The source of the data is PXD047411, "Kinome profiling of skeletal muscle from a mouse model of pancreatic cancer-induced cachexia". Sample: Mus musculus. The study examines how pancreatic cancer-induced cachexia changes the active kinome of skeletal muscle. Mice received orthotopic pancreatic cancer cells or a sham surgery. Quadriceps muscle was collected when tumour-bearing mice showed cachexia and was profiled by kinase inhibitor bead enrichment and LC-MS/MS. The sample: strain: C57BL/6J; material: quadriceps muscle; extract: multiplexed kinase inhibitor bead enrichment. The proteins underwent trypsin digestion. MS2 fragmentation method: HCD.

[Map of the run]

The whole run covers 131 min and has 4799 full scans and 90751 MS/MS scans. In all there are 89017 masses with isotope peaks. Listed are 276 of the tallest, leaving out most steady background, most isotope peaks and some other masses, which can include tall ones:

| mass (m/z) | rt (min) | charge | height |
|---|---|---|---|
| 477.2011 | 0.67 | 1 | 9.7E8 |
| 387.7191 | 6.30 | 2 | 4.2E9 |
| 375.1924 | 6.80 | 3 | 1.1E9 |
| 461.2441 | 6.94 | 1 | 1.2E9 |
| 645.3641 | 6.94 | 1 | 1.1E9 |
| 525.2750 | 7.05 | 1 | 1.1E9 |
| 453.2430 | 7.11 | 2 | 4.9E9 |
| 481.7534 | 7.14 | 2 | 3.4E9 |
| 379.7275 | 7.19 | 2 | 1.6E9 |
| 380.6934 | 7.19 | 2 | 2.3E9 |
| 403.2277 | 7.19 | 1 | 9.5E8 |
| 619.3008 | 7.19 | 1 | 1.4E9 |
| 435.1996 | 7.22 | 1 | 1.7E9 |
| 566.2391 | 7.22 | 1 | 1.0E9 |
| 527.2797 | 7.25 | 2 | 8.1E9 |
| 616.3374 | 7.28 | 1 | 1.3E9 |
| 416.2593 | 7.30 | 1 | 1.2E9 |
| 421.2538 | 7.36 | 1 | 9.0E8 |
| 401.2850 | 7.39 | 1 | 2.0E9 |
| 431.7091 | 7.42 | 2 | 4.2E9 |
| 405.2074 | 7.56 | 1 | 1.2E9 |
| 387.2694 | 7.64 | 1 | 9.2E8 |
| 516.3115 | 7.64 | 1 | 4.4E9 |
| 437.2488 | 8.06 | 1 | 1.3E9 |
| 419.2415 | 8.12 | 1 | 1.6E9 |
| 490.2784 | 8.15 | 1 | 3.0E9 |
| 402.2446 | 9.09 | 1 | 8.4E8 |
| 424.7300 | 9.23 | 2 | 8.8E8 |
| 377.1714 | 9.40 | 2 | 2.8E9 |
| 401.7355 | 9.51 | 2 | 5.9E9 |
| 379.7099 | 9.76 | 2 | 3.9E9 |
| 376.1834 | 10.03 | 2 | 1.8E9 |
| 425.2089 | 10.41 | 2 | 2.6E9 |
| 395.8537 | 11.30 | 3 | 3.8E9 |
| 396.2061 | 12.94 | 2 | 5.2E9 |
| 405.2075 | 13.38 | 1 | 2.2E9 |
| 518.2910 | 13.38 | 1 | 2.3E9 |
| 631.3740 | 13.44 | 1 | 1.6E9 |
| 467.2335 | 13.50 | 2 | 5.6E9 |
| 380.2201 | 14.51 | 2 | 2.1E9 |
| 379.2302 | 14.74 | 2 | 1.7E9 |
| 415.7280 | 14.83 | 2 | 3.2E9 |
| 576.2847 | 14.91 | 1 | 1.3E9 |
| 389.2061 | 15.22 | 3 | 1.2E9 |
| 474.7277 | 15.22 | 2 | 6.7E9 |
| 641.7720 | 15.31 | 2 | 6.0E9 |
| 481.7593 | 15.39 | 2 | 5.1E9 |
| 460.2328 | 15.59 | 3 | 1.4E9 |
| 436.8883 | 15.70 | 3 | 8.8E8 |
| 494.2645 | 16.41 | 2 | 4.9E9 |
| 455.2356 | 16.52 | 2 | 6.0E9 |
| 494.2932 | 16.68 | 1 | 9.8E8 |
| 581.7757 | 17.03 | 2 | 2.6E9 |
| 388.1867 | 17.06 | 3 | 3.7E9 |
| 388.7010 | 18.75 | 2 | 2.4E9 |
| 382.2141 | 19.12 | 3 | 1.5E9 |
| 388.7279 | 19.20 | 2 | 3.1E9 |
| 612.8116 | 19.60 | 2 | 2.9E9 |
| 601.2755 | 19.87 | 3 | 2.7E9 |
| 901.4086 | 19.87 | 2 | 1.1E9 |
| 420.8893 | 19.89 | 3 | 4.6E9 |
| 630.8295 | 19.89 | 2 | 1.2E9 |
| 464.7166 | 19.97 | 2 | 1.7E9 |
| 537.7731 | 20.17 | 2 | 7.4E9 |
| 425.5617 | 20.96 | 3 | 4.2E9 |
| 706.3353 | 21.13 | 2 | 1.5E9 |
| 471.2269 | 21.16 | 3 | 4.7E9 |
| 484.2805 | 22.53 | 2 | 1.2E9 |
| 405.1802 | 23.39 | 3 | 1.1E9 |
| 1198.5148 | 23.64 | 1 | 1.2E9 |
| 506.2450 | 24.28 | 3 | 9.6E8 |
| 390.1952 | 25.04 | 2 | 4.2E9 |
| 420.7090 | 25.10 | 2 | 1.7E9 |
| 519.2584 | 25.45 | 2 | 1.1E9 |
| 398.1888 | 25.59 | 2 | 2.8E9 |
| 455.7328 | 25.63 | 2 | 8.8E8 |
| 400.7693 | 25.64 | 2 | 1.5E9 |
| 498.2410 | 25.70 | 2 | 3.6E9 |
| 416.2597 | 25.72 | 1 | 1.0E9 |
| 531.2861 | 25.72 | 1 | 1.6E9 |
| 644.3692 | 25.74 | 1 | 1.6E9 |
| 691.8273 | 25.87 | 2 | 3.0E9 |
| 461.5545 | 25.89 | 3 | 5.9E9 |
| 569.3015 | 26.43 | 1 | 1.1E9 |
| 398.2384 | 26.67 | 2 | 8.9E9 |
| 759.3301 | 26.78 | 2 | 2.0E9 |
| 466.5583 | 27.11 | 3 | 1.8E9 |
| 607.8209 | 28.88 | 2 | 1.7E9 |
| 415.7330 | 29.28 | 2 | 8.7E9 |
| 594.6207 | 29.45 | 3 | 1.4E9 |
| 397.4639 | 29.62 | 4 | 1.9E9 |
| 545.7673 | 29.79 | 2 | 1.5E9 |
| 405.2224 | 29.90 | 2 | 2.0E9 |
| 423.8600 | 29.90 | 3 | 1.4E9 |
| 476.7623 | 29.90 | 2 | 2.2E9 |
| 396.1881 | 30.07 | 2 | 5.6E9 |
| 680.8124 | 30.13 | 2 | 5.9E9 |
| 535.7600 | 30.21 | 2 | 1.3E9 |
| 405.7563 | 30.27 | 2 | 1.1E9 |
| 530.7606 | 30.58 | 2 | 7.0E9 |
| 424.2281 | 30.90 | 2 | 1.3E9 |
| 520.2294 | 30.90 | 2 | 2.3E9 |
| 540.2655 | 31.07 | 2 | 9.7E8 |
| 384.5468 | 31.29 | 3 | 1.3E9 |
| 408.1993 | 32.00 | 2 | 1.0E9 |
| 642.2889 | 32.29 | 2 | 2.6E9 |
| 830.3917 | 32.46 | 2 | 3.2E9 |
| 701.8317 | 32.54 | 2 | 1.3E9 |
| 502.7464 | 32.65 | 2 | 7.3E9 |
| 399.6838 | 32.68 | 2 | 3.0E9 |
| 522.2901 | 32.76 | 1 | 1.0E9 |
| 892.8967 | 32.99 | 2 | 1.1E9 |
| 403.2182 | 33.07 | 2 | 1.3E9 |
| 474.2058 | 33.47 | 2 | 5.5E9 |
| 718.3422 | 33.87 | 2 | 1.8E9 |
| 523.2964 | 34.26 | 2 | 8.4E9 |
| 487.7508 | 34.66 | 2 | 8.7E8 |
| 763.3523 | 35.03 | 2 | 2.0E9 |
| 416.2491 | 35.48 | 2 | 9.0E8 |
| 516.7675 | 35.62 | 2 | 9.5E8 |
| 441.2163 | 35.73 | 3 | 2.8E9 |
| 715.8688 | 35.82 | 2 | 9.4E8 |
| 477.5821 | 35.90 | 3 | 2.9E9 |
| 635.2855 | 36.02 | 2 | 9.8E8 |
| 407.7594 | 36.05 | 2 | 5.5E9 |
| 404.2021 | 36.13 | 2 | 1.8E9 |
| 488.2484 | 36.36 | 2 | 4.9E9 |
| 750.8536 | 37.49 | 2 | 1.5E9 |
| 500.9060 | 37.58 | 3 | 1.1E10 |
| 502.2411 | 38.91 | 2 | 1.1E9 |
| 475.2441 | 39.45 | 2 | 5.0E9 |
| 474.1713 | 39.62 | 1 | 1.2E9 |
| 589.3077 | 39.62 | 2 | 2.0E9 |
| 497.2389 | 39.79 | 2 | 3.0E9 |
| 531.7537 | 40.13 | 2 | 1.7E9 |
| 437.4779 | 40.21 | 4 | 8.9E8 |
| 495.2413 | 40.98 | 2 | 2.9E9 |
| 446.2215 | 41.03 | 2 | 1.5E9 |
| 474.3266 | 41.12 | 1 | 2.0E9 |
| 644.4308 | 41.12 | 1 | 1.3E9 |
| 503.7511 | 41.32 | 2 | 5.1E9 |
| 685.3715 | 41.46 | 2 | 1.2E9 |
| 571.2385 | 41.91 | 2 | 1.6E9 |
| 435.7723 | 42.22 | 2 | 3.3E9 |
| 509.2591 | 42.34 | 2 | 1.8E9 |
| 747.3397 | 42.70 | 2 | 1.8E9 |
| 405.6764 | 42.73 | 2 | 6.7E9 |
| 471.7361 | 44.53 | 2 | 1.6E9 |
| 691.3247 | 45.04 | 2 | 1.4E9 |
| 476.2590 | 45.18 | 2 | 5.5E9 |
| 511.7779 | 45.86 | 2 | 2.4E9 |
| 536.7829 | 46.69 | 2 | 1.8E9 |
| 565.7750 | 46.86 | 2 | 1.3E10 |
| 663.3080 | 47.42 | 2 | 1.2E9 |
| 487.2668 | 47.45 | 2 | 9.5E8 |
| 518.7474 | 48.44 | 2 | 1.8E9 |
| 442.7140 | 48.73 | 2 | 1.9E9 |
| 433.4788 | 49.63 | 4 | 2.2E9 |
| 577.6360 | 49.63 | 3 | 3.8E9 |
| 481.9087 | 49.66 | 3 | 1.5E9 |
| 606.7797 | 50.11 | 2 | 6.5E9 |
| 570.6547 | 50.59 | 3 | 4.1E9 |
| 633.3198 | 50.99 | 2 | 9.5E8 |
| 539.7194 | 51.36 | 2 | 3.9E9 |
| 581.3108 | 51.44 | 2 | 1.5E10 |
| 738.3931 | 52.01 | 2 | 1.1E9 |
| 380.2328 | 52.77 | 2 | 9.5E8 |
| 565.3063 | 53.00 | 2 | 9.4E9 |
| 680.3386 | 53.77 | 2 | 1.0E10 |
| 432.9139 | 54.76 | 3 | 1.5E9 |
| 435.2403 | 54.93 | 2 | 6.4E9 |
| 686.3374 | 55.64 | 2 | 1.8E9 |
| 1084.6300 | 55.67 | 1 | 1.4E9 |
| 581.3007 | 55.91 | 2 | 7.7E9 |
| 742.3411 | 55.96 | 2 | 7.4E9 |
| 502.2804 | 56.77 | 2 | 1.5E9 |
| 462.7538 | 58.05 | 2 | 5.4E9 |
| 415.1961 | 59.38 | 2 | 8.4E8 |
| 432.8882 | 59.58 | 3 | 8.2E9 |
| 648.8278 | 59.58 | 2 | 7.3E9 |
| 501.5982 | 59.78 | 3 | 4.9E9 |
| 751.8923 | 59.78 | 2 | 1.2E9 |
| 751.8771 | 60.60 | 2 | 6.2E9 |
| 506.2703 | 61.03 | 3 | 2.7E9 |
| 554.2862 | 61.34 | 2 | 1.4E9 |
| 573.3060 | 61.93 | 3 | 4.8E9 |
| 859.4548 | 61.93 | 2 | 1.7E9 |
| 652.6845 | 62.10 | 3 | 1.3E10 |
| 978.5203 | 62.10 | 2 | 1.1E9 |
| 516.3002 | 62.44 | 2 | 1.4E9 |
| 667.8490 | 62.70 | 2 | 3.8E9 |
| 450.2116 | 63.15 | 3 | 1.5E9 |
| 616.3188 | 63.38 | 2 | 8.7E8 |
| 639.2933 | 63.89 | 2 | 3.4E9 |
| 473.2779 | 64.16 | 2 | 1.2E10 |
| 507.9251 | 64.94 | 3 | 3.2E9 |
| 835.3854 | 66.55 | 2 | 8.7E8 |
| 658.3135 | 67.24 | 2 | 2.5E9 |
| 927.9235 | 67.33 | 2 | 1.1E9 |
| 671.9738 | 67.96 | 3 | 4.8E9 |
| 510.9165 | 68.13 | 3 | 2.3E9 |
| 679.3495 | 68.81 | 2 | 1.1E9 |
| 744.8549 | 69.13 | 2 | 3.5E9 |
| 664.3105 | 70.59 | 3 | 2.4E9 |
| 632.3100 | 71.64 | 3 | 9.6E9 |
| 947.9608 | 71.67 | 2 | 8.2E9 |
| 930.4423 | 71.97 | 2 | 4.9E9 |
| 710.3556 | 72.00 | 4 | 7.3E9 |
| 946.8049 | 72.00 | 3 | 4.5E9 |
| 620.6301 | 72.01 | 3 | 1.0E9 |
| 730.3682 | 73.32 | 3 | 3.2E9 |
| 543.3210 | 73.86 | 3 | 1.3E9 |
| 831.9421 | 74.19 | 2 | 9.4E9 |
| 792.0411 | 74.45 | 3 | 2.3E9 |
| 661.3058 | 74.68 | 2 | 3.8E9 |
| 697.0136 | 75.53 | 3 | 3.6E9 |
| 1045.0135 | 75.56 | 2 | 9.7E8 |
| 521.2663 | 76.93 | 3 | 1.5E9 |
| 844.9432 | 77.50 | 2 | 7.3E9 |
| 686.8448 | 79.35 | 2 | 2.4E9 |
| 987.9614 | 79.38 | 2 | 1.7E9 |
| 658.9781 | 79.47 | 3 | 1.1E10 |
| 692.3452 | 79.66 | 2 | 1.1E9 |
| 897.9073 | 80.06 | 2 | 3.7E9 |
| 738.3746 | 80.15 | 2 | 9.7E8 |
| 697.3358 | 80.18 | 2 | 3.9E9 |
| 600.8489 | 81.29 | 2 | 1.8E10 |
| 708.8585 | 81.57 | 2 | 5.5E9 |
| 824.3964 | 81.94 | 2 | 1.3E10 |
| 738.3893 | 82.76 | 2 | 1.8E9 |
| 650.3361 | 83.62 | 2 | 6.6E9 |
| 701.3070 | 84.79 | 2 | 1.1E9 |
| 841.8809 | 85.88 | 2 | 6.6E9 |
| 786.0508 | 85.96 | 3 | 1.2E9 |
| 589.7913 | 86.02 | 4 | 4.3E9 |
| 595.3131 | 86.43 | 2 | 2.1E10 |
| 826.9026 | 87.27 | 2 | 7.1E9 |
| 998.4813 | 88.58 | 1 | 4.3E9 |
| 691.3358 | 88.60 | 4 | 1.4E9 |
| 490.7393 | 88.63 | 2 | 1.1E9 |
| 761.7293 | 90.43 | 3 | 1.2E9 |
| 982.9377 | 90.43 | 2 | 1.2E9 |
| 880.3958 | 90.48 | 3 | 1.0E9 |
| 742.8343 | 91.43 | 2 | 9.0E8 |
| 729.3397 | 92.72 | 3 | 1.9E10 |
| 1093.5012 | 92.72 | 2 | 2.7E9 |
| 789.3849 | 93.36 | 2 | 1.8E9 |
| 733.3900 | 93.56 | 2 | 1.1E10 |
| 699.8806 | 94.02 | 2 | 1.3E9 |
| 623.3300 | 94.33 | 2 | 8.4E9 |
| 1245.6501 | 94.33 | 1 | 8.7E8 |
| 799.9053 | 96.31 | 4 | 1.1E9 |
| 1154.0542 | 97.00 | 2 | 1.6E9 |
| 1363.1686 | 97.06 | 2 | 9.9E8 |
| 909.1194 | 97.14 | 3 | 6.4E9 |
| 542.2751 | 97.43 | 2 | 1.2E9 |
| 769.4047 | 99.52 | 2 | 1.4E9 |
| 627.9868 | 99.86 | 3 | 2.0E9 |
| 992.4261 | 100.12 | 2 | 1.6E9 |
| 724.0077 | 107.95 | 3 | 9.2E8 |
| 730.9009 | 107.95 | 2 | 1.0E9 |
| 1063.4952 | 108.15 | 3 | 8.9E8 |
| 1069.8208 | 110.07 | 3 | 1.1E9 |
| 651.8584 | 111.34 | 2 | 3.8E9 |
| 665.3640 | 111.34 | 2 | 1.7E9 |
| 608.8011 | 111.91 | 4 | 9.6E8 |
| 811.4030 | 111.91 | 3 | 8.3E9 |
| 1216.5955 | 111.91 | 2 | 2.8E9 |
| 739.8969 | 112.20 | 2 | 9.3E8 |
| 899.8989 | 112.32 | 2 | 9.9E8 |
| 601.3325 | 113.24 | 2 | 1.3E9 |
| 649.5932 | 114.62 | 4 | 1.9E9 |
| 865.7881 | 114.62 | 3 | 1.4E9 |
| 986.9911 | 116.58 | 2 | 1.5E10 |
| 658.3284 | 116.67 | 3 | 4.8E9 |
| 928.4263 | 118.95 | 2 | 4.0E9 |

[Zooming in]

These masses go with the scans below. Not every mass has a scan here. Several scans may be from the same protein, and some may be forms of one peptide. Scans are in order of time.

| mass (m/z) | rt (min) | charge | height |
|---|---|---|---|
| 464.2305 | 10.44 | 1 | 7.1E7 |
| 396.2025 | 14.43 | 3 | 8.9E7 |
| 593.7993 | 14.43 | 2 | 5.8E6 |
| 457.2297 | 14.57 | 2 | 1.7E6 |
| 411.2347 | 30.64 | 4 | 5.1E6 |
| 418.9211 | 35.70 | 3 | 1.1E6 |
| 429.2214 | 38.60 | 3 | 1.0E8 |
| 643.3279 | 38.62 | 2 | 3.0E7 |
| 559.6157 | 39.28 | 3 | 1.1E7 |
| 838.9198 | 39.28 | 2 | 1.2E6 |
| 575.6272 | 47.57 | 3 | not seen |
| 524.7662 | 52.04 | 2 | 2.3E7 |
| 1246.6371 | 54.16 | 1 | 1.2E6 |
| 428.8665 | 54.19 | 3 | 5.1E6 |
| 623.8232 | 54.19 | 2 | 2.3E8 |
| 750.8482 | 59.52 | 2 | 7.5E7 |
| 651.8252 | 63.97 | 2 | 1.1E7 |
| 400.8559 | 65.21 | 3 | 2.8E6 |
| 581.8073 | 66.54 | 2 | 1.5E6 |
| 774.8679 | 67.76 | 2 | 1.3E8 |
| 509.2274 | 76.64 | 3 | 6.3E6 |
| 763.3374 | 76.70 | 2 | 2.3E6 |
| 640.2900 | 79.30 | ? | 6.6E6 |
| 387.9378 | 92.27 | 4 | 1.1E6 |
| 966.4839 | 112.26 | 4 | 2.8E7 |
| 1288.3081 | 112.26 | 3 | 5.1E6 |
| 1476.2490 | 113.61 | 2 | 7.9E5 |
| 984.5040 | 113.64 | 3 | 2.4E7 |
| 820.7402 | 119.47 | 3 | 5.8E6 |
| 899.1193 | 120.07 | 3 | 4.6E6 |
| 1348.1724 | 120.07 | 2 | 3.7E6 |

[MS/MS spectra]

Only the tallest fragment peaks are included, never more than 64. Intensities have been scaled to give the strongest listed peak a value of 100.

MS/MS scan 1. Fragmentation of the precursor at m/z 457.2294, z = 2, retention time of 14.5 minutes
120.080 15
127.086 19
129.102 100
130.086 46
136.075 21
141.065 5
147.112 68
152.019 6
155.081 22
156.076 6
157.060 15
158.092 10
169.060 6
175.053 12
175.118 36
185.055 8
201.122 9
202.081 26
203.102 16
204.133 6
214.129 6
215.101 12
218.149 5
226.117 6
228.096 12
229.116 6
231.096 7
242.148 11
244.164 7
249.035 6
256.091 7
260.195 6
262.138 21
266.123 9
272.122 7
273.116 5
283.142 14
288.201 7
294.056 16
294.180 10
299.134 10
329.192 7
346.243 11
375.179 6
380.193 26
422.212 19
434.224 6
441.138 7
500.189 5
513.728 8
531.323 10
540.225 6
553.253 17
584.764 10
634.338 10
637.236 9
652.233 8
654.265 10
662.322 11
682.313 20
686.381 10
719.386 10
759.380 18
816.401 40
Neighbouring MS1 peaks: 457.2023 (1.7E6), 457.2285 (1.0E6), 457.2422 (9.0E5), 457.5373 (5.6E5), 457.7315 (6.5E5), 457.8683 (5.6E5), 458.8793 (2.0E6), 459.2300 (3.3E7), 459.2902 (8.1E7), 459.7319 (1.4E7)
Marked peaks:
127.086	a2
129.102	y1-18
130.086	y1-17
147.112	y1
155.081	b2
260.195	y2
380.193	y6^2+
500.189	PC[+57.0215]QN internal
540.225	b5
637.236	b6-17
654.265	b6
662.322	y5
759.380	y6
816.401	y7
Assignment: PGPC[+57.0215]QNLK 99%

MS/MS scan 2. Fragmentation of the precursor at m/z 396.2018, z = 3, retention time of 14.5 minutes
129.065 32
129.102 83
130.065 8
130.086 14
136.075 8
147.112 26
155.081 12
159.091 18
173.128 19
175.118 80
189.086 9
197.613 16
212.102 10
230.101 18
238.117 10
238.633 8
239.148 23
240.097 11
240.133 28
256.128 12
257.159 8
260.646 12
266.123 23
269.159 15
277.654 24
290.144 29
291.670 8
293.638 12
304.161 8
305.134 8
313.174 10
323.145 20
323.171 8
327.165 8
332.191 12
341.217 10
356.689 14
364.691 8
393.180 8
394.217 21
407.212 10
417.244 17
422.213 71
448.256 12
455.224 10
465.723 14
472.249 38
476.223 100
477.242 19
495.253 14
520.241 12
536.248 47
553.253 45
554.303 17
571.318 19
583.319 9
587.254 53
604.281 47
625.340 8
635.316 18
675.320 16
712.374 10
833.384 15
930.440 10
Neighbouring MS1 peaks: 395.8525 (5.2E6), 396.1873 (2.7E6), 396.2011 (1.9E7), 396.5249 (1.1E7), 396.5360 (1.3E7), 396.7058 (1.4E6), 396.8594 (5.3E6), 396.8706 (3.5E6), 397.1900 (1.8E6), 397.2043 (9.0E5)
Marked peaks:
159.091	Imm-W
175.118	y1
230.101	y3-17^2+
238.117	PGT-18 internal
239.148	b2-18
240.133	b2-17
256.128	PGT internal
257.159	b2
290.144	y2
293.638	y4-18^2+
327.165	PGTA internal
455.224	PGTAQ internal
465.723	y8^2+
476.223	y3
495.253	b5-17
583.319	b6
587.254	y4-17
604.281	y4
675.320	y5
833.384	y7
930.440	y8
Assignment: QKPGTAQWDR 99%

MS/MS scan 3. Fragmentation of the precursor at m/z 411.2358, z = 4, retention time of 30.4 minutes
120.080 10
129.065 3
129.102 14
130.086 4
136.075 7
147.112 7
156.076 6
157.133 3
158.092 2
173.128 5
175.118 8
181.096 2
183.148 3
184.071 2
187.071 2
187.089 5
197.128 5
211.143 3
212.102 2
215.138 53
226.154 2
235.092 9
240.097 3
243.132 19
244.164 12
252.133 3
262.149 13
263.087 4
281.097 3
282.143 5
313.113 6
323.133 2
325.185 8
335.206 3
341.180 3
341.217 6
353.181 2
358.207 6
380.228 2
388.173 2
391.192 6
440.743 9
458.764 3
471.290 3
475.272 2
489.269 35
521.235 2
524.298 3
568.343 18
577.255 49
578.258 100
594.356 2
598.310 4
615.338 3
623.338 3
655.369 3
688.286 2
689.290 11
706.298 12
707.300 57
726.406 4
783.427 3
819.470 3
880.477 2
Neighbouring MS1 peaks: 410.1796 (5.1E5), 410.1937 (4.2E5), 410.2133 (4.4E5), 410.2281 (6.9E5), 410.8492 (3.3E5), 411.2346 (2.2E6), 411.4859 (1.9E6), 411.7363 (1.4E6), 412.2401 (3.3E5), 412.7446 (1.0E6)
Marked peaks:
129.102	y1-18
130.086	y1-17
147.112	y1
226.154	y2-18
244.164	y2
341.180	y3-17
358.207	y3
388.173	b3
458.764	y9^2+
471.290	y4
489.269	b9^2+
524.298	y14^3+
568.343	y5
598.310	b5
726.406	b6
819.470	y8
Assignment: AC[+57.0215]RPIKPPGPPINPK 98%

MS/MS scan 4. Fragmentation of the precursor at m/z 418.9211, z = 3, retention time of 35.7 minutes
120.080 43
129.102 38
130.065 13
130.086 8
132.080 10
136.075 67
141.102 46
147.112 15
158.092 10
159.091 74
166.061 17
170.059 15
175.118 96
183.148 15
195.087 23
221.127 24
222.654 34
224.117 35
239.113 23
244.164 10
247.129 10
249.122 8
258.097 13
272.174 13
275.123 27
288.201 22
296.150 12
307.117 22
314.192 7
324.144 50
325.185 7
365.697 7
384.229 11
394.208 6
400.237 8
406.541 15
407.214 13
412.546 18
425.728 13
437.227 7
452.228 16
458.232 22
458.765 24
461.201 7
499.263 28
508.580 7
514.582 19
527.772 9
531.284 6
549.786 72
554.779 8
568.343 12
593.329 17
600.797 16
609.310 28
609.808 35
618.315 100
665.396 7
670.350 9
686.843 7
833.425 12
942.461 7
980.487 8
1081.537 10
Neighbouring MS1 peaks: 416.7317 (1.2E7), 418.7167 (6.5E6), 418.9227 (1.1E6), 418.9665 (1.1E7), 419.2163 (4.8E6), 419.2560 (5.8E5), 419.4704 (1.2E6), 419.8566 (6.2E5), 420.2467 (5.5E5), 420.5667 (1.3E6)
Relative to scan 3, this peptide measures about 387.17 Da lighter. Recurring here: that scan's y1, y2, y5 and y9^2+.
Marked peaks:
129.102	y1-18
130.086	y1-17
147.112	y1
183.148	a2
244.164	y2
384.229	b8-17^2+
458.765	y9^2+
568.343	y5
665.396	y6
Assignment: PIKPPGPPINPK 75%

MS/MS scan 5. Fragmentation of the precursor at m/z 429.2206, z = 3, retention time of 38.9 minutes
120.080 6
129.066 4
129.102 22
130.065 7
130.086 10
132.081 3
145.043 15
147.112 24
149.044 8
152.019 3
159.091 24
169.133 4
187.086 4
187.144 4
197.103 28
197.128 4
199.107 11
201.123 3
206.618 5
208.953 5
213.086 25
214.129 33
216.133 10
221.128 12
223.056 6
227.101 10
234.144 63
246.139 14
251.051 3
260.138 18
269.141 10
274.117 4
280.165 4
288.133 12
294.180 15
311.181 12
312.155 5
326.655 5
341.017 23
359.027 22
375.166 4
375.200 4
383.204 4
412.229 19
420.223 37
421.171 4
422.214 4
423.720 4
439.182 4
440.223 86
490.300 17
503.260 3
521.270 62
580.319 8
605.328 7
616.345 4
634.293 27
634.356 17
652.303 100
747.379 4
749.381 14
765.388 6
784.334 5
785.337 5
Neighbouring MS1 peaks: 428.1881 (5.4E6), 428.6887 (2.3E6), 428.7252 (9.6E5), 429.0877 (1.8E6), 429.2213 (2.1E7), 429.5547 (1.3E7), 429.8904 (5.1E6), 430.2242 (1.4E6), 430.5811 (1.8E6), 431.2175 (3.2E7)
Marked peaks:
129.102	y1-18
130.086	y1-17
147.112	y1
159.091	Imm-W
197.103	b2-17
199.107	PE-28 internal
213.086	PD internal
214.129	b2
216.133	y2-18
227.101	PE internal
234.144	y2
260.138	b5-18^2+
269.141	b5^2+
274.117	WS internal
288.133	TW internal
311.181	b3
326.655	b6^2+
375.166	TWS internal
383.204	RPE internal
412.229	a4
420.223	y3
422.214	b4-18
423.720	y7^2+
439.182	PEPD internal
440.223	b4
503.260	y4-18
521.270	y4
616.345	y5-18
634.293	b6-18
634.356	y5
652.303	b6
747.379	b7-18
749.381	y6
765.388	b7
Assignment: GRPEPDITWSK 99%

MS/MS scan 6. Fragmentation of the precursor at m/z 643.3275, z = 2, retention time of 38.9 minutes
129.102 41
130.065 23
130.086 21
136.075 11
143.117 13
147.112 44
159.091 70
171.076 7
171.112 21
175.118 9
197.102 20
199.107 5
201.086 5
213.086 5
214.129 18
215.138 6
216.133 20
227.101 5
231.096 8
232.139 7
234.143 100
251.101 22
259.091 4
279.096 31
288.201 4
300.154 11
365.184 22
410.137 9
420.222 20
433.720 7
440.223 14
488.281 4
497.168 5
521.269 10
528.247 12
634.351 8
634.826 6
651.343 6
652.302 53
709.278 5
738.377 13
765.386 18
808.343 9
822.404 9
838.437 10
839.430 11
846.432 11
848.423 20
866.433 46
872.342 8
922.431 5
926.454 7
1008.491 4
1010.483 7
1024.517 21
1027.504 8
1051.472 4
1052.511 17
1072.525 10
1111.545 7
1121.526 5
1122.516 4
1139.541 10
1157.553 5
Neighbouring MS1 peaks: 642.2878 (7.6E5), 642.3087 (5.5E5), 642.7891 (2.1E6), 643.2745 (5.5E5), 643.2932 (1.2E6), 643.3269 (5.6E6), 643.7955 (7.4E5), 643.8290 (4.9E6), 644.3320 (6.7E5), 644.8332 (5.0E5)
The same neutral mass as scan 5, at another charge and at about the same time. Shared peaks include scan 5's b4, b6, b7, y1, y2, y3, y4 and y5.
Marked peaks:
129.102	y1-18
130.086	y1-17
147.112	y1
159.091	Imm-W
197.102	b2-17
199.107	PE-28 internal
213.086	PD internal
214.129	b2
215.138	IT internal
216.133	y2-18
227.101	PE internal
234.143	y2
420.222	y3
433.720	b8^2+
440.223	b4
521.269	y4
634.351	y5
652.302	b6
765.386	b7
838.437	a8
846.432	y7
848.423	b8-18
866.433	b8
1024.517	a9
1052.511	b9
1072.525	y9
1111.545	a10
1121.526	b10-18
1122.516	b10-17
1139.541	b10
Assignment: GRPEPDITWSK 99%

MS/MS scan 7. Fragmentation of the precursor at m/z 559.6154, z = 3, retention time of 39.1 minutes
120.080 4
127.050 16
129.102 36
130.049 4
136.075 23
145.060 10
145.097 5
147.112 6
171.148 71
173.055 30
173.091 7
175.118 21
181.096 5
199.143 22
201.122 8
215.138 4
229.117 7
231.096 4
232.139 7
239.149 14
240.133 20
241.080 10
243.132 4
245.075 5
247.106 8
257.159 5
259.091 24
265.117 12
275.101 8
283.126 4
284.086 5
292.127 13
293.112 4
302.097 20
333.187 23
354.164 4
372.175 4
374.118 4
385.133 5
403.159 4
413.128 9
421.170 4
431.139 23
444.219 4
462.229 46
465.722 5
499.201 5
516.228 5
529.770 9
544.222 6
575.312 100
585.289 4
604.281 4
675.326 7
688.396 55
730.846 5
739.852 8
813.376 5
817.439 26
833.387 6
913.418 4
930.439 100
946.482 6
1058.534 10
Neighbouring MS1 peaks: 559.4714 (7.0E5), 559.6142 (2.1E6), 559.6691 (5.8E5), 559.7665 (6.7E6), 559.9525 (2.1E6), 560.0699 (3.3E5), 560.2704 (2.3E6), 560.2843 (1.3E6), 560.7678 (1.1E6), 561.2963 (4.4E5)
Compared with scan 2, this peptide measures about 490.24 Da heavier. Shared peaks include that scan's y1, y4, y7, y8 and y8^2+.
Marked peaks:
136.075	Imm-Y
171.148	a2
175.118	y1
199.143	b2
403.159	EYQ-18 internal
421.170	EYQ internal
465.722	y8^2+
529.770	y9^2+
585.289	y10-17^2+
604.281	y4
730.846	y12-18^2+
739.852	y12^2+
833.387	y7
913.418	y8-17
930.439	y8
1058.534	y9
Assignment: VVEYQKPGTAQWDR 99%

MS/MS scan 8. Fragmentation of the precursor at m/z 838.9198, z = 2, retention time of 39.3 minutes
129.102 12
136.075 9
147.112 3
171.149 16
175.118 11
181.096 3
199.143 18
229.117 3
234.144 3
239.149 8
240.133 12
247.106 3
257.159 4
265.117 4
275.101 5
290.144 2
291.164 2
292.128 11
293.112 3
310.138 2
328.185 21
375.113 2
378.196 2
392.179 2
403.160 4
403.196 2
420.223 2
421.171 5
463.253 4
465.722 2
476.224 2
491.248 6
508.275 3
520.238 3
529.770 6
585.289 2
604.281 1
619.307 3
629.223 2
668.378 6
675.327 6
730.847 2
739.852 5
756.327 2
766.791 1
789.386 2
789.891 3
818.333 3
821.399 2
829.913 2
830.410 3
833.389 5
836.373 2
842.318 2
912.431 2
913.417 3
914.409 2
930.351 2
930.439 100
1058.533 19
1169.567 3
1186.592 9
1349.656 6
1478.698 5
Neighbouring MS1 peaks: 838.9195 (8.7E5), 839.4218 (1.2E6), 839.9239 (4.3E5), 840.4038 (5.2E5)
Same neutral mass as scan 7, in a different charge state and at about the same time. Shared peaks include scan 7's y1, y4, y7, y8, y8^2+, y9, y9^2+ and y12^2+.
Marked peaks:
136.075	Imm-Y
171.149	a2
175.118	y1
199.143	b2
229.117	VE internal
257.159	QK internal
265.117	EY-28 internal
275.101	EY-18 internal
290.144	y2
292.128	YQ internal
293.112	EY internal
328.185	b3
392.179	VEY internal
403.160	EYQ-18 internal
420.223	YQK internal
421.171	EYQ internal
463.253	a4
465.722	y8^2+
476.224	y3
491.248	b4
520.238	VEYQ internal
529.770	y9^2+
585.289	y10-17^2+
604.281	y4
619.307	b5
730.847	y12-18^2+
739.852	y12^2+
789.386	y13^2+
789.891	y13^2+ isotope
829.913	prec-18^2+
830.410	prec-17^2+
833.389	y7
912.431	y8-18
913.417	y8-17
930.439	y8
1058.533	y9
1169.567	y10-17
1186.592	y10
1349.656	y11
1478.698	y12
Assignment: VVEYQKPGTAQWDR 99%

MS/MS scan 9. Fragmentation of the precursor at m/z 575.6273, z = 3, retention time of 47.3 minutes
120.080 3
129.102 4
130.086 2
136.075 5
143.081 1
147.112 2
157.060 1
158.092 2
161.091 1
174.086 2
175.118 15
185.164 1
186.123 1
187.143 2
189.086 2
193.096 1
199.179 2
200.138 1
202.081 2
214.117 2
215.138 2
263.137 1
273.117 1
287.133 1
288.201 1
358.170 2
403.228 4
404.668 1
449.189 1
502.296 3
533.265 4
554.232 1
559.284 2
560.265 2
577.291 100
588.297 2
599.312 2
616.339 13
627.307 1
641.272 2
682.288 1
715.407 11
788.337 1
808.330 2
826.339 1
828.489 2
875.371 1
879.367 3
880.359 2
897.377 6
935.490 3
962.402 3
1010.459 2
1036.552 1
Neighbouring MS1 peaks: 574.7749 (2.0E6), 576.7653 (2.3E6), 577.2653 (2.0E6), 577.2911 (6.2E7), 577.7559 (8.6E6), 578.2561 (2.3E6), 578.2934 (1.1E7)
Marked peaks:
158.092	y1-17
174.086	a2
175.118	y1
202.081	b2
273.117	y2-17
403.228	y3
404.668	b9-18^2+
449.189	b10^2+
502.296	y4
554.232	b6
599.312	y5-17
616.339	y5
682.288	b7
715.407	y6
808.330	b9-18
826.339	b9
828.489	y7
879.367	b10-18
880.359	b10-17
897.377	b10
1010.459	b11
Assignment: NSSGHAQGSAIVNVLDR 99%

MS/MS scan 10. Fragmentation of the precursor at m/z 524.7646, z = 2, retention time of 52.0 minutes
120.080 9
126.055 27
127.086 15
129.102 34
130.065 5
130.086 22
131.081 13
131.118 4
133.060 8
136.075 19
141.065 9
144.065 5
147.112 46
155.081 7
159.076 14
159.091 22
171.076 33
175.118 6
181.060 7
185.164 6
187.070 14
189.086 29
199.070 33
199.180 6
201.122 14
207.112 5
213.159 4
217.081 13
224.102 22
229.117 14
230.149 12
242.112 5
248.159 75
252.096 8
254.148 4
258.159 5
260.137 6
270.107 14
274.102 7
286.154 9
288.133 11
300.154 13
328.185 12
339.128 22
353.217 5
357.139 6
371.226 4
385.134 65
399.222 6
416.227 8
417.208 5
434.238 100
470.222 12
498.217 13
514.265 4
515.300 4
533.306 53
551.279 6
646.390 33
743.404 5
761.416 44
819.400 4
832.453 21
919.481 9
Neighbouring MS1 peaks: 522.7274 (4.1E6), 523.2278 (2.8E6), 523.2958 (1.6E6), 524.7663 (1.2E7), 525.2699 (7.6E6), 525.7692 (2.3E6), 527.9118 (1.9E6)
Marked peaks:
129.102	y1-18
130.086	y1-17
131.081	SA-28 internal
141.065	SA-18 internal
147.112	y1
159.076	SA internal
159.091	Imm-W
185.164	LV-28 internal
187.070	AD internal
189.086	a2
199.070	b2-18
201.122	DL-28 internal
213.159	LV internal
217.081	b2
229.117	DL internal
230.149	y2-18
248.159	y2
258.159	VW-28 internal
260.137	WT-28 internal
270.107	b3-18
274.102	SAD internal
286.154	VW internal
288.133	WT internal
300.154	ADL internal
328.185	DLV internal
385.134	b4-18
399.222	ADLV internal
416.227	y3-18
417.208	y3-17
434.238	y3
498.217	b5-18
514.265	DLVW internal
515.300	y4-18
533.306	y4
646.390	y5
743.404	y6-18
761.416	y6
832.453	y7
919.481	y8
Assignment: ESADLVWTK 99%

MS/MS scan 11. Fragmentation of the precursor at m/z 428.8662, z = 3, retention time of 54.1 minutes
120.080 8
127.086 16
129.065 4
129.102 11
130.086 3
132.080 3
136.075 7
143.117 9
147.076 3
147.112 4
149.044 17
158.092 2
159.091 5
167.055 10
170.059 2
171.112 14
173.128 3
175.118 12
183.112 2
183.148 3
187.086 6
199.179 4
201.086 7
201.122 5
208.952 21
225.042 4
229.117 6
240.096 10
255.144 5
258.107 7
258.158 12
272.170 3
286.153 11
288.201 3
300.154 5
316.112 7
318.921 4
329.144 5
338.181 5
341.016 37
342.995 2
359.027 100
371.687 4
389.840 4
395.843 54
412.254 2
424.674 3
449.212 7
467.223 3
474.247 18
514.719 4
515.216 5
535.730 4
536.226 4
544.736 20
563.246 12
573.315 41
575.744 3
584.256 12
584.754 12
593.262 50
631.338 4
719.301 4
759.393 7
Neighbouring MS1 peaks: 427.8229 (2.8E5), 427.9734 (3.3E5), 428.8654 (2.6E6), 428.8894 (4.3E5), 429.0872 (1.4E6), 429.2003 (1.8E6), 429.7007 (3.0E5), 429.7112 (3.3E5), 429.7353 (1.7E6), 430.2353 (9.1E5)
Marked peaks:
136.075	Imm-Y
158.092	y1-17
175.118	y1
338.181	y2
395.843	y10^3+
449.212	y3-18
467.223	y3
535.730	y9-18^2+
536.226	y9-17^2+
544.736	y9^2+
584.256	y10-18^2+
584.754	y10-17^2+
593.262	y10^2+
Assignment: VPGLIEGNEYR, carrying a calcium ion in place of two protons (+37.947 Da) at an undetermined site 90%

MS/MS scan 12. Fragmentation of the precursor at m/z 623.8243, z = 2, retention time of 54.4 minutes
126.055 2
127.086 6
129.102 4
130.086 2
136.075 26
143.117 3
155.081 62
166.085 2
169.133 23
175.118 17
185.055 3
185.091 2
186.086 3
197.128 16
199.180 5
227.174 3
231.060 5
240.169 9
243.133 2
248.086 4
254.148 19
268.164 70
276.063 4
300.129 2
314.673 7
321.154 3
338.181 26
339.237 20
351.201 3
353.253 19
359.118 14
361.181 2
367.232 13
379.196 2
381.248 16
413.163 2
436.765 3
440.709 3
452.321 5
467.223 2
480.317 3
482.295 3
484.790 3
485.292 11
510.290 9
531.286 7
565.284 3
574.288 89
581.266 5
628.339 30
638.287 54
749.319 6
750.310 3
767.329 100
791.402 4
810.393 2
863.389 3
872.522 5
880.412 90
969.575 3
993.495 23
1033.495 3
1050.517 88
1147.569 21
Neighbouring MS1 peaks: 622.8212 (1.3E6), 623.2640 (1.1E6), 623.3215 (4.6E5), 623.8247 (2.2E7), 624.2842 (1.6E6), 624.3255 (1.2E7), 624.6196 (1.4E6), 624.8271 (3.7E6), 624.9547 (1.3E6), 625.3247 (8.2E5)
Relative to scan 11, this peptide measures about 37.94 Da lighter. Recurring here: scan 11's y1, y2 and y3. Moved by the same mass, divided by the ion's charge: scan 11's y10^2+ to 574.288.
Marked peaks:
127.086	PG-28 internal
136.075	Imm-Y
155.081	PG internal
169.133	a2
175.118	y1
197.128	b2
199.180	LI-28 internal
227.174	LI internal
243.133	IE internal
254.148	b3
268.164	PGL internal
321.154	y2-17
338.181	y2
339.237	a4
367.232	b4
381.248	PGLI internal
440.709	y7^2+
452.321	a5
467.223	y3
480.317	b5
510.290	PGLIE internal
565.284	y10-18^2+
574.288	y10^2+
581.266	y4
638.287	y5
749.319	y6-18
767.329	y6
863.389	y7-17
880.412	y7
993.495	y8
1033.495	y9-17
1050.517	y9
1147.569	y10
Assignment: VPGLIEGNEYR 99%

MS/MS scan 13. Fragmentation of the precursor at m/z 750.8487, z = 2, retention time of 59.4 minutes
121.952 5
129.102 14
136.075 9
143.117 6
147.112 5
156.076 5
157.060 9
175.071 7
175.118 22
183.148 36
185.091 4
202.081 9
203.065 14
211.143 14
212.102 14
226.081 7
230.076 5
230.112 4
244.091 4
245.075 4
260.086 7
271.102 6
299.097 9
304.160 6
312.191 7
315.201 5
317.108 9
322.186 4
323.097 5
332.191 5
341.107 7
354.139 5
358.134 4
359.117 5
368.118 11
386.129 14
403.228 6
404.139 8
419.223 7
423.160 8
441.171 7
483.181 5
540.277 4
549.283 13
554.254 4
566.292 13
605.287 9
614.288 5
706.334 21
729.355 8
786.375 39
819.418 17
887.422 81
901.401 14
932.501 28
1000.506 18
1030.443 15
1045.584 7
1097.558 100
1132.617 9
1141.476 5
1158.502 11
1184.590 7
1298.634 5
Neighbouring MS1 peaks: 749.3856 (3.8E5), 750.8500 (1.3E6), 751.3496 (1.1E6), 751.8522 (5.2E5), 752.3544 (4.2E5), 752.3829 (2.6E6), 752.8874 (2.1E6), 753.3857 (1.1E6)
Marked peaks:
136.075	Imm-Y
175.071	a2
175.118	y1
183.148	PI-28 internal
185.091	SP internal
202.081	GGS internal
203.065	b2
211.143	PI internal
230.076	DGG internal
260.086	b3
299.097	b4-18
304.160	y2
312.191	PIT internal
317.108	b4
386.129	b5-18
403.228	y3
404.139	b5
483.181	b6-18
540.277	y9-18^2+
549.283	y9^2+
566.292	y4
729.355	y5
786.375	y6
887.422	y7
1000.506	y8
1097.558	y9
1184.590	y10
1298.634	y12
Assignment: SDGGSPITGYYVER 99%

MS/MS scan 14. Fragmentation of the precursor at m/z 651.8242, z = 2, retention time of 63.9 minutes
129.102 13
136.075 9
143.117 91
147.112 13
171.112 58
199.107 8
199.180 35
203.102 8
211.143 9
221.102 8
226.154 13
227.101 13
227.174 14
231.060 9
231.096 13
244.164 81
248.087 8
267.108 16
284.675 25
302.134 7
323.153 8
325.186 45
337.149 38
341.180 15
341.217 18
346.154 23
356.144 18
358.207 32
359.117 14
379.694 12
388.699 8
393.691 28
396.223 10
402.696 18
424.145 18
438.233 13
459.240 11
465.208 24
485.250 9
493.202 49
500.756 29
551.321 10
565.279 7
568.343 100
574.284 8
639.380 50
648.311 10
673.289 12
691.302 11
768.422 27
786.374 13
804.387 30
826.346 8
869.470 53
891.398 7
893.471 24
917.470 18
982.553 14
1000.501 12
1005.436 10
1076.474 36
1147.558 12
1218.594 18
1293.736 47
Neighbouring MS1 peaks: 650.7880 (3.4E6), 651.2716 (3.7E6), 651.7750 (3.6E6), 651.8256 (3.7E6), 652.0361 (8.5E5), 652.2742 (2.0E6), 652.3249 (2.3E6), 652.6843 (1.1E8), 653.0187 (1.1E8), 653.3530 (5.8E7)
Marked peaks:
136.075	Imm-Y
199.180	a2
227.174	b2
485.250	y3
648.311	y4
891.398	y6
1005.436	y7
1076.474	y8
Assignment: LLANNEYYFR 80%

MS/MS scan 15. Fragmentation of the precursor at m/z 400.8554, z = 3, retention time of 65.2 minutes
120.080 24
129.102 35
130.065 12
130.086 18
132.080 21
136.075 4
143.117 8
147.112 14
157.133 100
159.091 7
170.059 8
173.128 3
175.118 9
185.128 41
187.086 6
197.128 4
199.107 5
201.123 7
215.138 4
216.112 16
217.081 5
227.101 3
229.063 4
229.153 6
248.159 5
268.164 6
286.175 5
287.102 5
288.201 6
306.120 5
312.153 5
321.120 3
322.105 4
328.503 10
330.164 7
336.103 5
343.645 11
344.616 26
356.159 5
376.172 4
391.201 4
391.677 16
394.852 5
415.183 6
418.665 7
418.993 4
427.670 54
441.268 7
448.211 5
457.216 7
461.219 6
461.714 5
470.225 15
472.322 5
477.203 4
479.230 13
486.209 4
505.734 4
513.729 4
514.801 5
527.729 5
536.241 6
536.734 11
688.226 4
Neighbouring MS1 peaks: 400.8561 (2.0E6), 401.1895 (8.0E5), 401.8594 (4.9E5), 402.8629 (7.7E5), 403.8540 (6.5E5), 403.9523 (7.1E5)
Marked peaks: -
Assignment: no reliable match

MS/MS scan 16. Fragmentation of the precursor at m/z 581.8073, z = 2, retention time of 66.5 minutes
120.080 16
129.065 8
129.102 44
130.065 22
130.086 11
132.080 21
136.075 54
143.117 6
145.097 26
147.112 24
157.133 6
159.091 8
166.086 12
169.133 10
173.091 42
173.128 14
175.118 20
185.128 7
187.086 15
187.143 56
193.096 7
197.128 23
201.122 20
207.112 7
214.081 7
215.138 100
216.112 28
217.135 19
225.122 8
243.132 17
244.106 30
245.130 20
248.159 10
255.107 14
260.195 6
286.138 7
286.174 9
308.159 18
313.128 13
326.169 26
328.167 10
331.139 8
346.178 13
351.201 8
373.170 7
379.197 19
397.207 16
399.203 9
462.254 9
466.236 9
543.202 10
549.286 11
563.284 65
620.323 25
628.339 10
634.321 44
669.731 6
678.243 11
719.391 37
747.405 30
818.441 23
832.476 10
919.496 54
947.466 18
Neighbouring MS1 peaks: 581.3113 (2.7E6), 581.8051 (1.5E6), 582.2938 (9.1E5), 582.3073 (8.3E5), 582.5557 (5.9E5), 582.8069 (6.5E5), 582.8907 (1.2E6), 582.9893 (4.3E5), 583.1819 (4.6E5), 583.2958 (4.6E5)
Marked peaks:
129.102	y1-18
130.086	y1-17
147.112	y1
159.091	Imm-W
216.112	a2
244.106	b2
248.159	y2
313.128	b3-18
331.139	b3
373.170	VASD internal
462.254	y4
549.286	y5
620.323	y6
719.391	y7
832.476	y8
Assignment: GWSIVASDVTK 99%
Probable second peptide in the scan: EITALAPSTMK/2 at m/z 581.31, with b2 243.132, y3 379.197, y5 563.284, y6 634.321, y7 747.405, y8 818.441

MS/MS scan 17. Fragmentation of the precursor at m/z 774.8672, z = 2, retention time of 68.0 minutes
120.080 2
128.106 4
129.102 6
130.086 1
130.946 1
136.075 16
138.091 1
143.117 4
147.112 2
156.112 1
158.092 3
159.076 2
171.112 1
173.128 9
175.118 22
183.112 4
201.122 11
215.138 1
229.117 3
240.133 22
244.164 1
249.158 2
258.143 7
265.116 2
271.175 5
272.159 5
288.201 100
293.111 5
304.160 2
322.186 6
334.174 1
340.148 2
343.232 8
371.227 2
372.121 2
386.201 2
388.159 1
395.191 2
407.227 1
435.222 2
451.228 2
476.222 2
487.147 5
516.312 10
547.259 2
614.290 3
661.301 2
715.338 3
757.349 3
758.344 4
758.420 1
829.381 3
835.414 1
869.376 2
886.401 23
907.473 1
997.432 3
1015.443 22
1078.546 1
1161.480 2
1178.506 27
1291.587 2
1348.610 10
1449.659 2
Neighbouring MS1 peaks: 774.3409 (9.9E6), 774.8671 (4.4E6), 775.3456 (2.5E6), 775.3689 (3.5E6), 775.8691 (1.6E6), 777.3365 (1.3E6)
Marked peaks:
120.080	Imm-F
136.075	Imm-Y
143.117	GL-28 internal
158.092	y1-17
159.076	TG internal
171.112	GL internal
173.128	a2
175.118	y1
183.112	b2-18
201.122	b2
240.133	b3-18
258.143	b3
265.116	TY internal
272.159	TGL internal
293.111	YE internal
322.186	y2
334.174	GLY internal
343.232	a4
371.227	b4
435.222	TGLY internal
451.228	y3
614.290	y4
715.338	y5
829.381	y6
869.376	y7-17
886.401	y7
997.432	y8-18
1015.443	y8
1161.480	y9-17
1178.506	y9
1291.587	y10
1348.610	y11
1449.659	y12
Assignment: VTGLYEGNTYEFR 99%

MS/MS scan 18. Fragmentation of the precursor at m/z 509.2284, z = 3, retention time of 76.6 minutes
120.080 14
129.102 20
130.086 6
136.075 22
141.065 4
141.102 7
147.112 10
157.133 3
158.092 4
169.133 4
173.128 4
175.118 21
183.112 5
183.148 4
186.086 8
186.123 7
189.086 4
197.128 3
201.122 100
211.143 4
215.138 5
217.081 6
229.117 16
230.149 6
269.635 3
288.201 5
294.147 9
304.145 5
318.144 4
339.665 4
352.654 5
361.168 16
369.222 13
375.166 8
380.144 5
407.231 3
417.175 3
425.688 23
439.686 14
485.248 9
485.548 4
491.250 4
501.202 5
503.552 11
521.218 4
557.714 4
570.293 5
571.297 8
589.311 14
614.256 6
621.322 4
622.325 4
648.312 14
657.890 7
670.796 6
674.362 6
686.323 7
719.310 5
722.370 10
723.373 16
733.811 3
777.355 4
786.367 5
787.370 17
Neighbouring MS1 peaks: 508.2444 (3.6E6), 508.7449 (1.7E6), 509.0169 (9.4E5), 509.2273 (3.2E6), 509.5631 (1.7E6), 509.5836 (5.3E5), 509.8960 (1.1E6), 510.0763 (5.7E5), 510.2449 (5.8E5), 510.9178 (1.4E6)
Marked peaks:
120.080	Imm-F
136.075	Imm-Y
158.092	a2
175.118	y1
186.086	b2
485.248	y3
485.548	y11^3+
503.552	prec-17^3+
557.714	y8^2+
614.256	y9^2+
648.312	y4
670.796	y10^2+
719.310	y11-17^2+
Assignment: ANLLANNEYYFR with a calcium ion in place of two protons (+37.947 Da); the site is not settled 90%

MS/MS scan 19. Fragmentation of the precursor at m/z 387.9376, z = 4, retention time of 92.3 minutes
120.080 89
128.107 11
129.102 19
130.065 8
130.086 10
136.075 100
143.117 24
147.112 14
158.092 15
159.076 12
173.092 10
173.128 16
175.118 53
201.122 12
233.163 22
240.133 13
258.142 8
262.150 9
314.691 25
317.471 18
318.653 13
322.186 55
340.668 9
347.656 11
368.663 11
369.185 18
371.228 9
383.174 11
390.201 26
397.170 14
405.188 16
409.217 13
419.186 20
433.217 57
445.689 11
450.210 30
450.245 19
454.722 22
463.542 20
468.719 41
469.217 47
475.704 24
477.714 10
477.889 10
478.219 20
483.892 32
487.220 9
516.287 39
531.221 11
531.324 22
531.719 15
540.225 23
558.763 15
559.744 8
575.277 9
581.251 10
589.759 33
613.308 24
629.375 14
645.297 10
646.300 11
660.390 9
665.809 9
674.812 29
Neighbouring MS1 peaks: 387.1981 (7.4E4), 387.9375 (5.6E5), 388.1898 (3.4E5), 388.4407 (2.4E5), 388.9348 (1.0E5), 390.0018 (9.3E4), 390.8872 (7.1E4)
The same neutral mass as scan 17, in a different charge state, but 24 min later. Shared peaks include that scan's b2, b3, b4, y1 and y2.
Marked peaks:
120.080	Imm-F
136.075	Imm-Y
158.092	y1-17
159.076	TG internal
173.128	a2
175.118	y1
201.122	b2
240.133	b3-18
258.142	b3
322.186	y2
371.228	b4
433.217	y3-18
516.287	b5-18
581.251	y9-17^2+
589.759	y9^2+
646.300	y10^2+
665.809	y11-18^2+
674.812	y11^2+
Assignment: VTGLYEGNTYEFR 90%

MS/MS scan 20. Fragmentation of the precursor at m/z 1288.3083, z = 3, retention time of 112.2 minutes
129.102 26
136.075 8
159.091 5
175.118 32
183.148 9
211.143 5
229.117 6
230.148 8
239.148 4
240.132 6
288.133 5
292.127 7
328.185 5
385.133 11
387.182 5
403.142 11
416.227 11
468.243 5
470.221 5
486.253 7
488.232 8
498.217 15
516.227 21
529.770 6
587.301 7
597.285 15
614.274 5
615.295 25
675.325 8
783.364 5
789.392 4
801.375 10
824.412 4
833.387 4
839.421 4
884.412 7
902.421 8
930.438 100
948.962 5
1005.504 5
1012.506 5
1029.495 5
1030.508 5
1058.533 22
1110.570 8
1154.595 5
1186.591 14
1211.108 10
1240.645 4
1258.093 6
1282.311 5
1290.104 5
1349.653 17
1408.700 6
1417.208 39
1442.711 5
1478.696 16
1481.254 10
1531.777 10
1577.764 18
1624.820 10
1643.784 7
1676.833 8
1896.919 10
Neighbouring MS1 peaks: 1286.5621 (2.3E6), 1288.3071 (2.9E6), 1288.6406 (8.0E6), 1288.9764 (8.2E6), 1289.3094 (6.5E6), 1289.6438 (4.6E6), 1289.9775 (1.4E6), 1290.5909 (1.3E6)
Relative to scan 8, this peptide measures about 2186.08 Da heavier. Shared peaks include scan 8's y7, y8, y9, y9^2+, y10, y11, y12 and y13^2+.
Marked peaks:
136.075	Imm-Y
159.091	Imm-W
175.118	y1
183.148	PL-28 internal
211.143	PL internal
229.117	DL internal
230.148	TK internal
288.133	WT internal
292.127	YQ internal
328.185	DLV internal
385.133	b4-18
403.142	b4
416.227	WTK internal
470.221	PLSDG internal
488.232	a5
498.217	b5-18
516.227	b5
529.770	y9^2+
587.301	a6
597.285	b6-18
615.295	b6
675.325	y5
783.364	b7-18
789.392	y13^2+
801.375	b7
833.387	y7
884.412	b8-18
902.421	b8
930.438	y8
948.962	y16^2+
1005.504	y17^2+
1030.508	b9
1058.533	y9
1110.570	y19^2+
1186.591	y10
1211.108	y22^2+
1240.645	b11
1282.311	prec-18^3+
1349.653	y11
1408.700	y26-17^2+
1417.208	y26^2+
1442.711	b13
1478.696	y12
1481.254	y27^2+
1531.777	y28^2+
1577.764	y13
1624.820	y29^2+
1643.784	b16
1676.833	y14
1896.919	y16
Assignment: ESADLVWTKPLSDGGSPILGYVVEYQKPGTAQWDR 99%

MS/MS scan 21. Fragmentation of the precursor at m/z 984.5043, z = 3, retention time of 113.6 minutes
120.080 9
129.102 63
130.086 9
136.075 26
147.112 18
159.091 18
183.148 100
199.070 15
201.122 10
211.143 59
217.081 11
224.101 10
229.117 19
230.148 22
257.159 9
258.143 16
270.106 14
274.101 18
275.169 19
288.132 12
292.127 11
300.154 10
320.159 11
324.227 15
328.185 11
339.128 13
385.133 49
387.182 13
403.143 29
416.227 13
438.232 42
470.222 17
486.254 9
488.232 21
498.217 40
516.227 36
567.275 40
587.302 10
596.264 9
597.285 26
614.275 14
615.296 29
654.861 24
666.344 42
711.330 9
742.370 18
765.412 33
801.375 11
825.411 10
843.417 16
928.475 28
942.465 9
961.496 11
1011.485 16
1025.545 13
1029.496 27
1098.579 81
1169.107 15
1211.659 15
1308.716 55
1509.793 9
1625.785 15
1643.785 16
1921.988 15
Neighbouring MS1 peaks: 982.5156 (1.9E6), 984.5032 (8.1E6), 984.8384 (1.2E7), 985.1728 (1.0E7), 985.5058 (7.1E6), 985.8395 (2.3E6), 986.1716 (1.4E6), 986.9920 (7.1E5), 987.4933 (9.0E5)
Compared with scan 20, the neutral mass is about 911.41 Da lighter. Recurring here: that scan's b4, b5, b6, b7 and b16. Shifted by that mass, divided by the ion's charge: scan 20's y11 to 438.232 (y3 here), y12 to 567.275 (y4 here), y13 to 666.344 (y5 here), y14 to 765.412 (y6 here), y19^2+ to 654.861 (y11^2+ here).
Marked peaks:
129.102	y1-18
130.086	y1-17
136.075	Imm-Y
147.112	y1
159.091	Imm-W
183.148	PL-28 internal
199.070	b2-18
201.122	LS internal
211.143	PL internal
217.081	b2
229.117	DL internal
230.148	TK internal
257.159	y2-18
258.143	y2-17
270.106	b3-18
274.101	SAD internal
275.169	y2
288.132	WT internal
292.127	YQ internal
300.154	ADL internal
320.159	GYV internal
324.227	PIL internal
328.185	DLV internal
385.133	b4-18
403.143	b4
416.227	WTK internal
438.232	y3
470.222	PLSDG internal
488.232	a5
498.217	b5-18
516.227	b5
567.275	y4
587.302	a6
597.285	b6-18
615.296	b6
654.861	y11^2+
666.344	y5
765.412	y6
801.375	b7
928.475	y7
961.496	y18^2+
1025.545	y19^2+
1098.579	y9
1169.107	y21^2+
1211.659	y10
1308.716	y11
1509.793	y14
1625.785	b16-18
1643.785	b16
1921.988	y18
Assignment: ESADLVWTKPLSDGGSPILGYVVEYQK 99%

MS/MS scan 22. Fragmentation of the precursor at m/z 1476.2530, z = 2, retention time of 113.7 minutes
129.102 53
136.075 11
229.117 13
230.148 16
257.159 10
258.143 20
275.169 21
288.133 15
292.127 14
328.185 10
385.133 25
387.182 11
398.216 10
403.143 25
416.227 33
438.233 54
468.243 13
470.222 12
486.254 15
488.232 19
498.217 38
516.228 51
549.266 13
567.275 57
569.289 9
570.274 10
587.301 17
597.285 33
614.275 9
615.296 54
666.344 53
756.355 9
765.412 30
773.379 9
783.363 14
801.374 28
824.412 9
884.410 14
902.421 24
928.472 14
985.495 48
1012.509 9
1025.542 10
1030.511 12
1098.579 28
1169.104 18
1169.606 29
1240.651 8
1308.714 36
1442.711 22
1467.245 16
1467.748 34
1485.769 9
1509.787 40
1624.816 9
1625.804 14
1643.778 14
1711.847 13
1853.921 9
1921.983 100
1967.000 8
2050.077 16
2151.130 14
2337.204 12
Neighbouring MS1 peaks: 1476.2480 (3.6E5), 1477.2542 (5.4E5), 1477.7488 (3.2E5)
Same neutral mass as scan 21, in a different charge state and at about the same time. The peaks in common include scan 21's y6, y7, y9, y11, y14, y18, y19^2+ and y21^2+.
Marked peaks:
129.102	y1-18
136.075	Imm-Y
229.117	DL internal
230.148	TK internal
257.159	y2-18
258.143	y2-17
275.169	y2
288.133	WT internal
292.127	YQ internal
328.185	DLV internal
385.133	b4-18
398.216	WTK-18 internal
403.143	b4
416.227	WTK internal
438.233	y3
470.222	PLSDG internal
488.232	a5
498.217	b5-18
516.228	b5
549.266	y4-18
567.275	y4
587.301	a6
597.285	b6-18
615.296	b6
666.344	y5
765.412	y6
773.379	a7
783.363	b7-18
801.374	b7
884.410	b8-18
902.421	b8
928.472	y7
985.495	y8
1012.509	b20^2+
1025.542	y19^2+
1030.511	b9
1098.579	y9
1169.104	y21^2+
1169.606	y21^2+ isotope
1240.651	b11
1308.714	y11
1442.711	b13
1467.245	prec-18^2+
1467.748	prec-17^2+
1509.787	y14
1624.816	y15
1643.778	b16
1711.847	y16
1853.921	b18
1921.983	y18
1967.000	b19
2050.077	y19
2151.130	y20
2337.204	y21
Assignment: ESADLVWTKPLSDGGSPILGYVVEYQK 99%

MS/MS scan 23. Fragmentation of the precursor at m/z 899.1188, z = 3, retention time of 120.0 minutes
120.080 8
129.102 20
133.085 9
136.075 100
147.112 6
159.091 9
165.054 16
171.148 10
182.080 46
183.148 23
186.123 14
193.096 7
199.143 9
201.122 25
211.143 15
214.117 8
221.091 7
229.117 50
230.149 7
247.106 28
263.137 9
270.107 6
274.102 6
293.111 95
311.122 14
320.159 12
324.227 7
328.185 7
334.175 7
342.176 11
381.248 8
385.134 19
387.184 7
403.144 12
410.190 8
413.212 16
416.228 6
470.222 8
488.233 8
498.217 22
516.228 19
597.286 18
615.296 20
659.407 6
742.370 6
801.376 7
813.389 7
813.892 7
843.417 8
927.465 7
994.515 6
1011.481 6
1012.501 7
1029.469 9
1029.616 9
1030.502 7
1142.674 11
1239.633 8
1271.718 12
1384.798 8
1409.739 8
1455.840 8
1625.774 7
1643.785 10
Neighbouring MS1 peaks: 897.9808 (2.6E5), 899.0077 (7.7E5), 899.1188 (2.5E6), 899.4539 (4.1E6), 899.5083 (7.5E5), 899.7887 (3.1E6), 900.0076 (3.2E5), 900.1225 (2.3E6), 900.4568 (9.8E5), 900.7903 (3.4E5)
Compared with scan 21, the neutral mass is about 256.16 Da lighter. The peaks in common include scan 21's b4, b5, b6, b7 and b16. Shifted by that mass: that scan's y3 to 182.080 (y1 here), y4 to 311.122 (y2 here), y5 to 410.190 (y3 here).
Marked peaks:
136.075	Imm-Y
159.091	Imm-W
171.148	VV-28 internal
182.080	y1
183.148	PL-28 internal
193.096	GY-28 internal
199.143	VV internal
201.122	LS internal
211.143	PL internal
221.091	GY internal
229.117	DL internal
230.149	TK internal
263.137	YV internal
270.107	b3-18
274.102	SAD internal
293.111	y2-18
311.122	y2
320.159	GYV internal
324.227	PIL internal
328.185	DLV internal
334.175	LGY internal
381.248	PILG internal
385.134	b4-18
387.184	SADL internal
403.144	b4
410.190	y3
416.228	WTK internal
470.222	PLSDG internal
488.233	a5
498.217	b5-18
516.228	b5
597.286	b6-18
615.296	b6
801.376	b7
813.389	b16-18^2+
813.892	b16-18^2+ isotope
927.465	b18^2+
1625.774	b16-18
1643.785	b16
Assignment: ESADLVWTKPLSDGGSPILGYVVEY 90%

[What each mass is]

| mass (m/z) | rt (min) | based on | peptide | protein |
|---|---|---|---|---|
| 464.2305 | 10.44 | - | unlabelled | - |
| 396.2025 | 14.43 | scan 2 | QKPGTAQWDR | Ttn |
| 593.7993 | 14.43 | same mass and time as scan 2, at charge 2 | QKPGTAQWDR | Ttn |
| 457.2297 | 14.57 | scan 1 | PGPC[+57.0215]QNLK | Ttn |
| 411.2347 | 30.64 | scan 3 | AC[+57.0215]RPIKPPGPPINPK | Ttn |
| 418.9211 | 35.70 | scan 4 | PIKPPGPPINPK (uncertain) | Ttn, if the peptide is right |
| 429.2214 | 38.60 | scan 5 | GRPEPDITWSK | Ttn |
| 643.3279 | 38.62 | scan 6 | GRPEPDITWSK | Ttn |
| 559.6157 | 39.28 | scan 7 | VVEYQKPGTAQWDR | Ttn |
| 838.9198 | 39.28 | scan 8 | VVEYQKPGTAQWDR | Ttn |
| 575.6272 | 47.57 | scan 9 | NSSGHAQGSAIVNVLDR | Ttn |
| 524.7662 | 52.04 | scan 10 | ESADLVWTK | Ttn |
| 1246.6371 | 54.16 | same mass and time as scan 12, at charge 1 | VPGLIEGNEYR | Ttn |
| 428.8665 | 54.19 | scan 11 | VPGLIEGNEYR + a calcium ion in place of two protons (+37.947 Da) (site open) | Ttn |
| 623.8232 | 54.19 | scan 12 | VPGLIEGNEYR | Ttn |
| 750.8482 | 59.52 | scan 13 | SDGGSPITGYYVER | Ttn |
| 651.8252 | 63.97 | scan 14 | LLANNEYYFR (uncertain) | Ttn, if the peptide is right |
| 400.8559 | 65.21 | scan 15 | unlabelled | - |
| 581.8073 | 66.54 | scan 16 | GWSIVASDVTK | Ttn |
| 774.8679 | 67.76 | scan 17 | VTGLYEGNTYEFR | Ttn |
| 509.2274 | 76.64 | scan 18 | ANLLANNEYYFR plus a calcium ion in place of two protons (+37.947 Da), site not determined | Ttn |
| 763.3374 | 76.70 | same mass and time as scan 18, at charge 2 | ANLLANNEYYFR with a calcium ion in place of two protons (+37.947 Da); the site is not settled | Ttn |
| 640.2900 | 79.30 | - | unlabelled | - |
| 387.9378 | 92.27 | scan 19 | VTGLYEGNTYEFR | Ttn |
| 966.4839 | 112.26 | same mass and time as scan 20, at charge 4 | ESADLVWTKPLSDGGSPILGYVVEYQKPGTAQWDR | Ttn |
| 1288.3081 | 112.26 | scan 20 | ESADLVWTKPLSDGGSPILGYVVEYQKPGTAQWDR | Ttn |
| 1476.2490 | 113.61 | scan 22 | ESADLVWTKPLSDGGSPILGYVVEYQK | Ttn |
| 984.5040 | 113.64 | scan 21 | ESADLVWTKPLSDGGSPILGYVVEYQK | Ttn |
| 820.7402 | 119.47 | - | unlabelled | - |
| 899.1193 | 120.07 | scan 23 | ESADLVWTKPLSDGGSPILGYVVEY | Ttn |
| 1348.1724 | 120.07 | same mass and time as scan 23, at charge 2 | ESADLVWTKPLSDGGSPILGYVVEY | Ttn |

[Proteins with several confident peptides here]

- Scans 1, 2, 3, 5, 6, 7, 8, 9, 10, 11, 12, 13, 16, 17, 18, 19, 20, 21, 22 and 23: 15 peptides of Titin (Ttn, A2ASS6). These scans cover residues 19518-19531, 19553-19565, 19586-19600, 19607-19641, 19655-19665, 19723-19733, 19774-19798, 19836-19846 and 19851-19862 of its 35213 residues. Scans 4 and 14 may belong here too.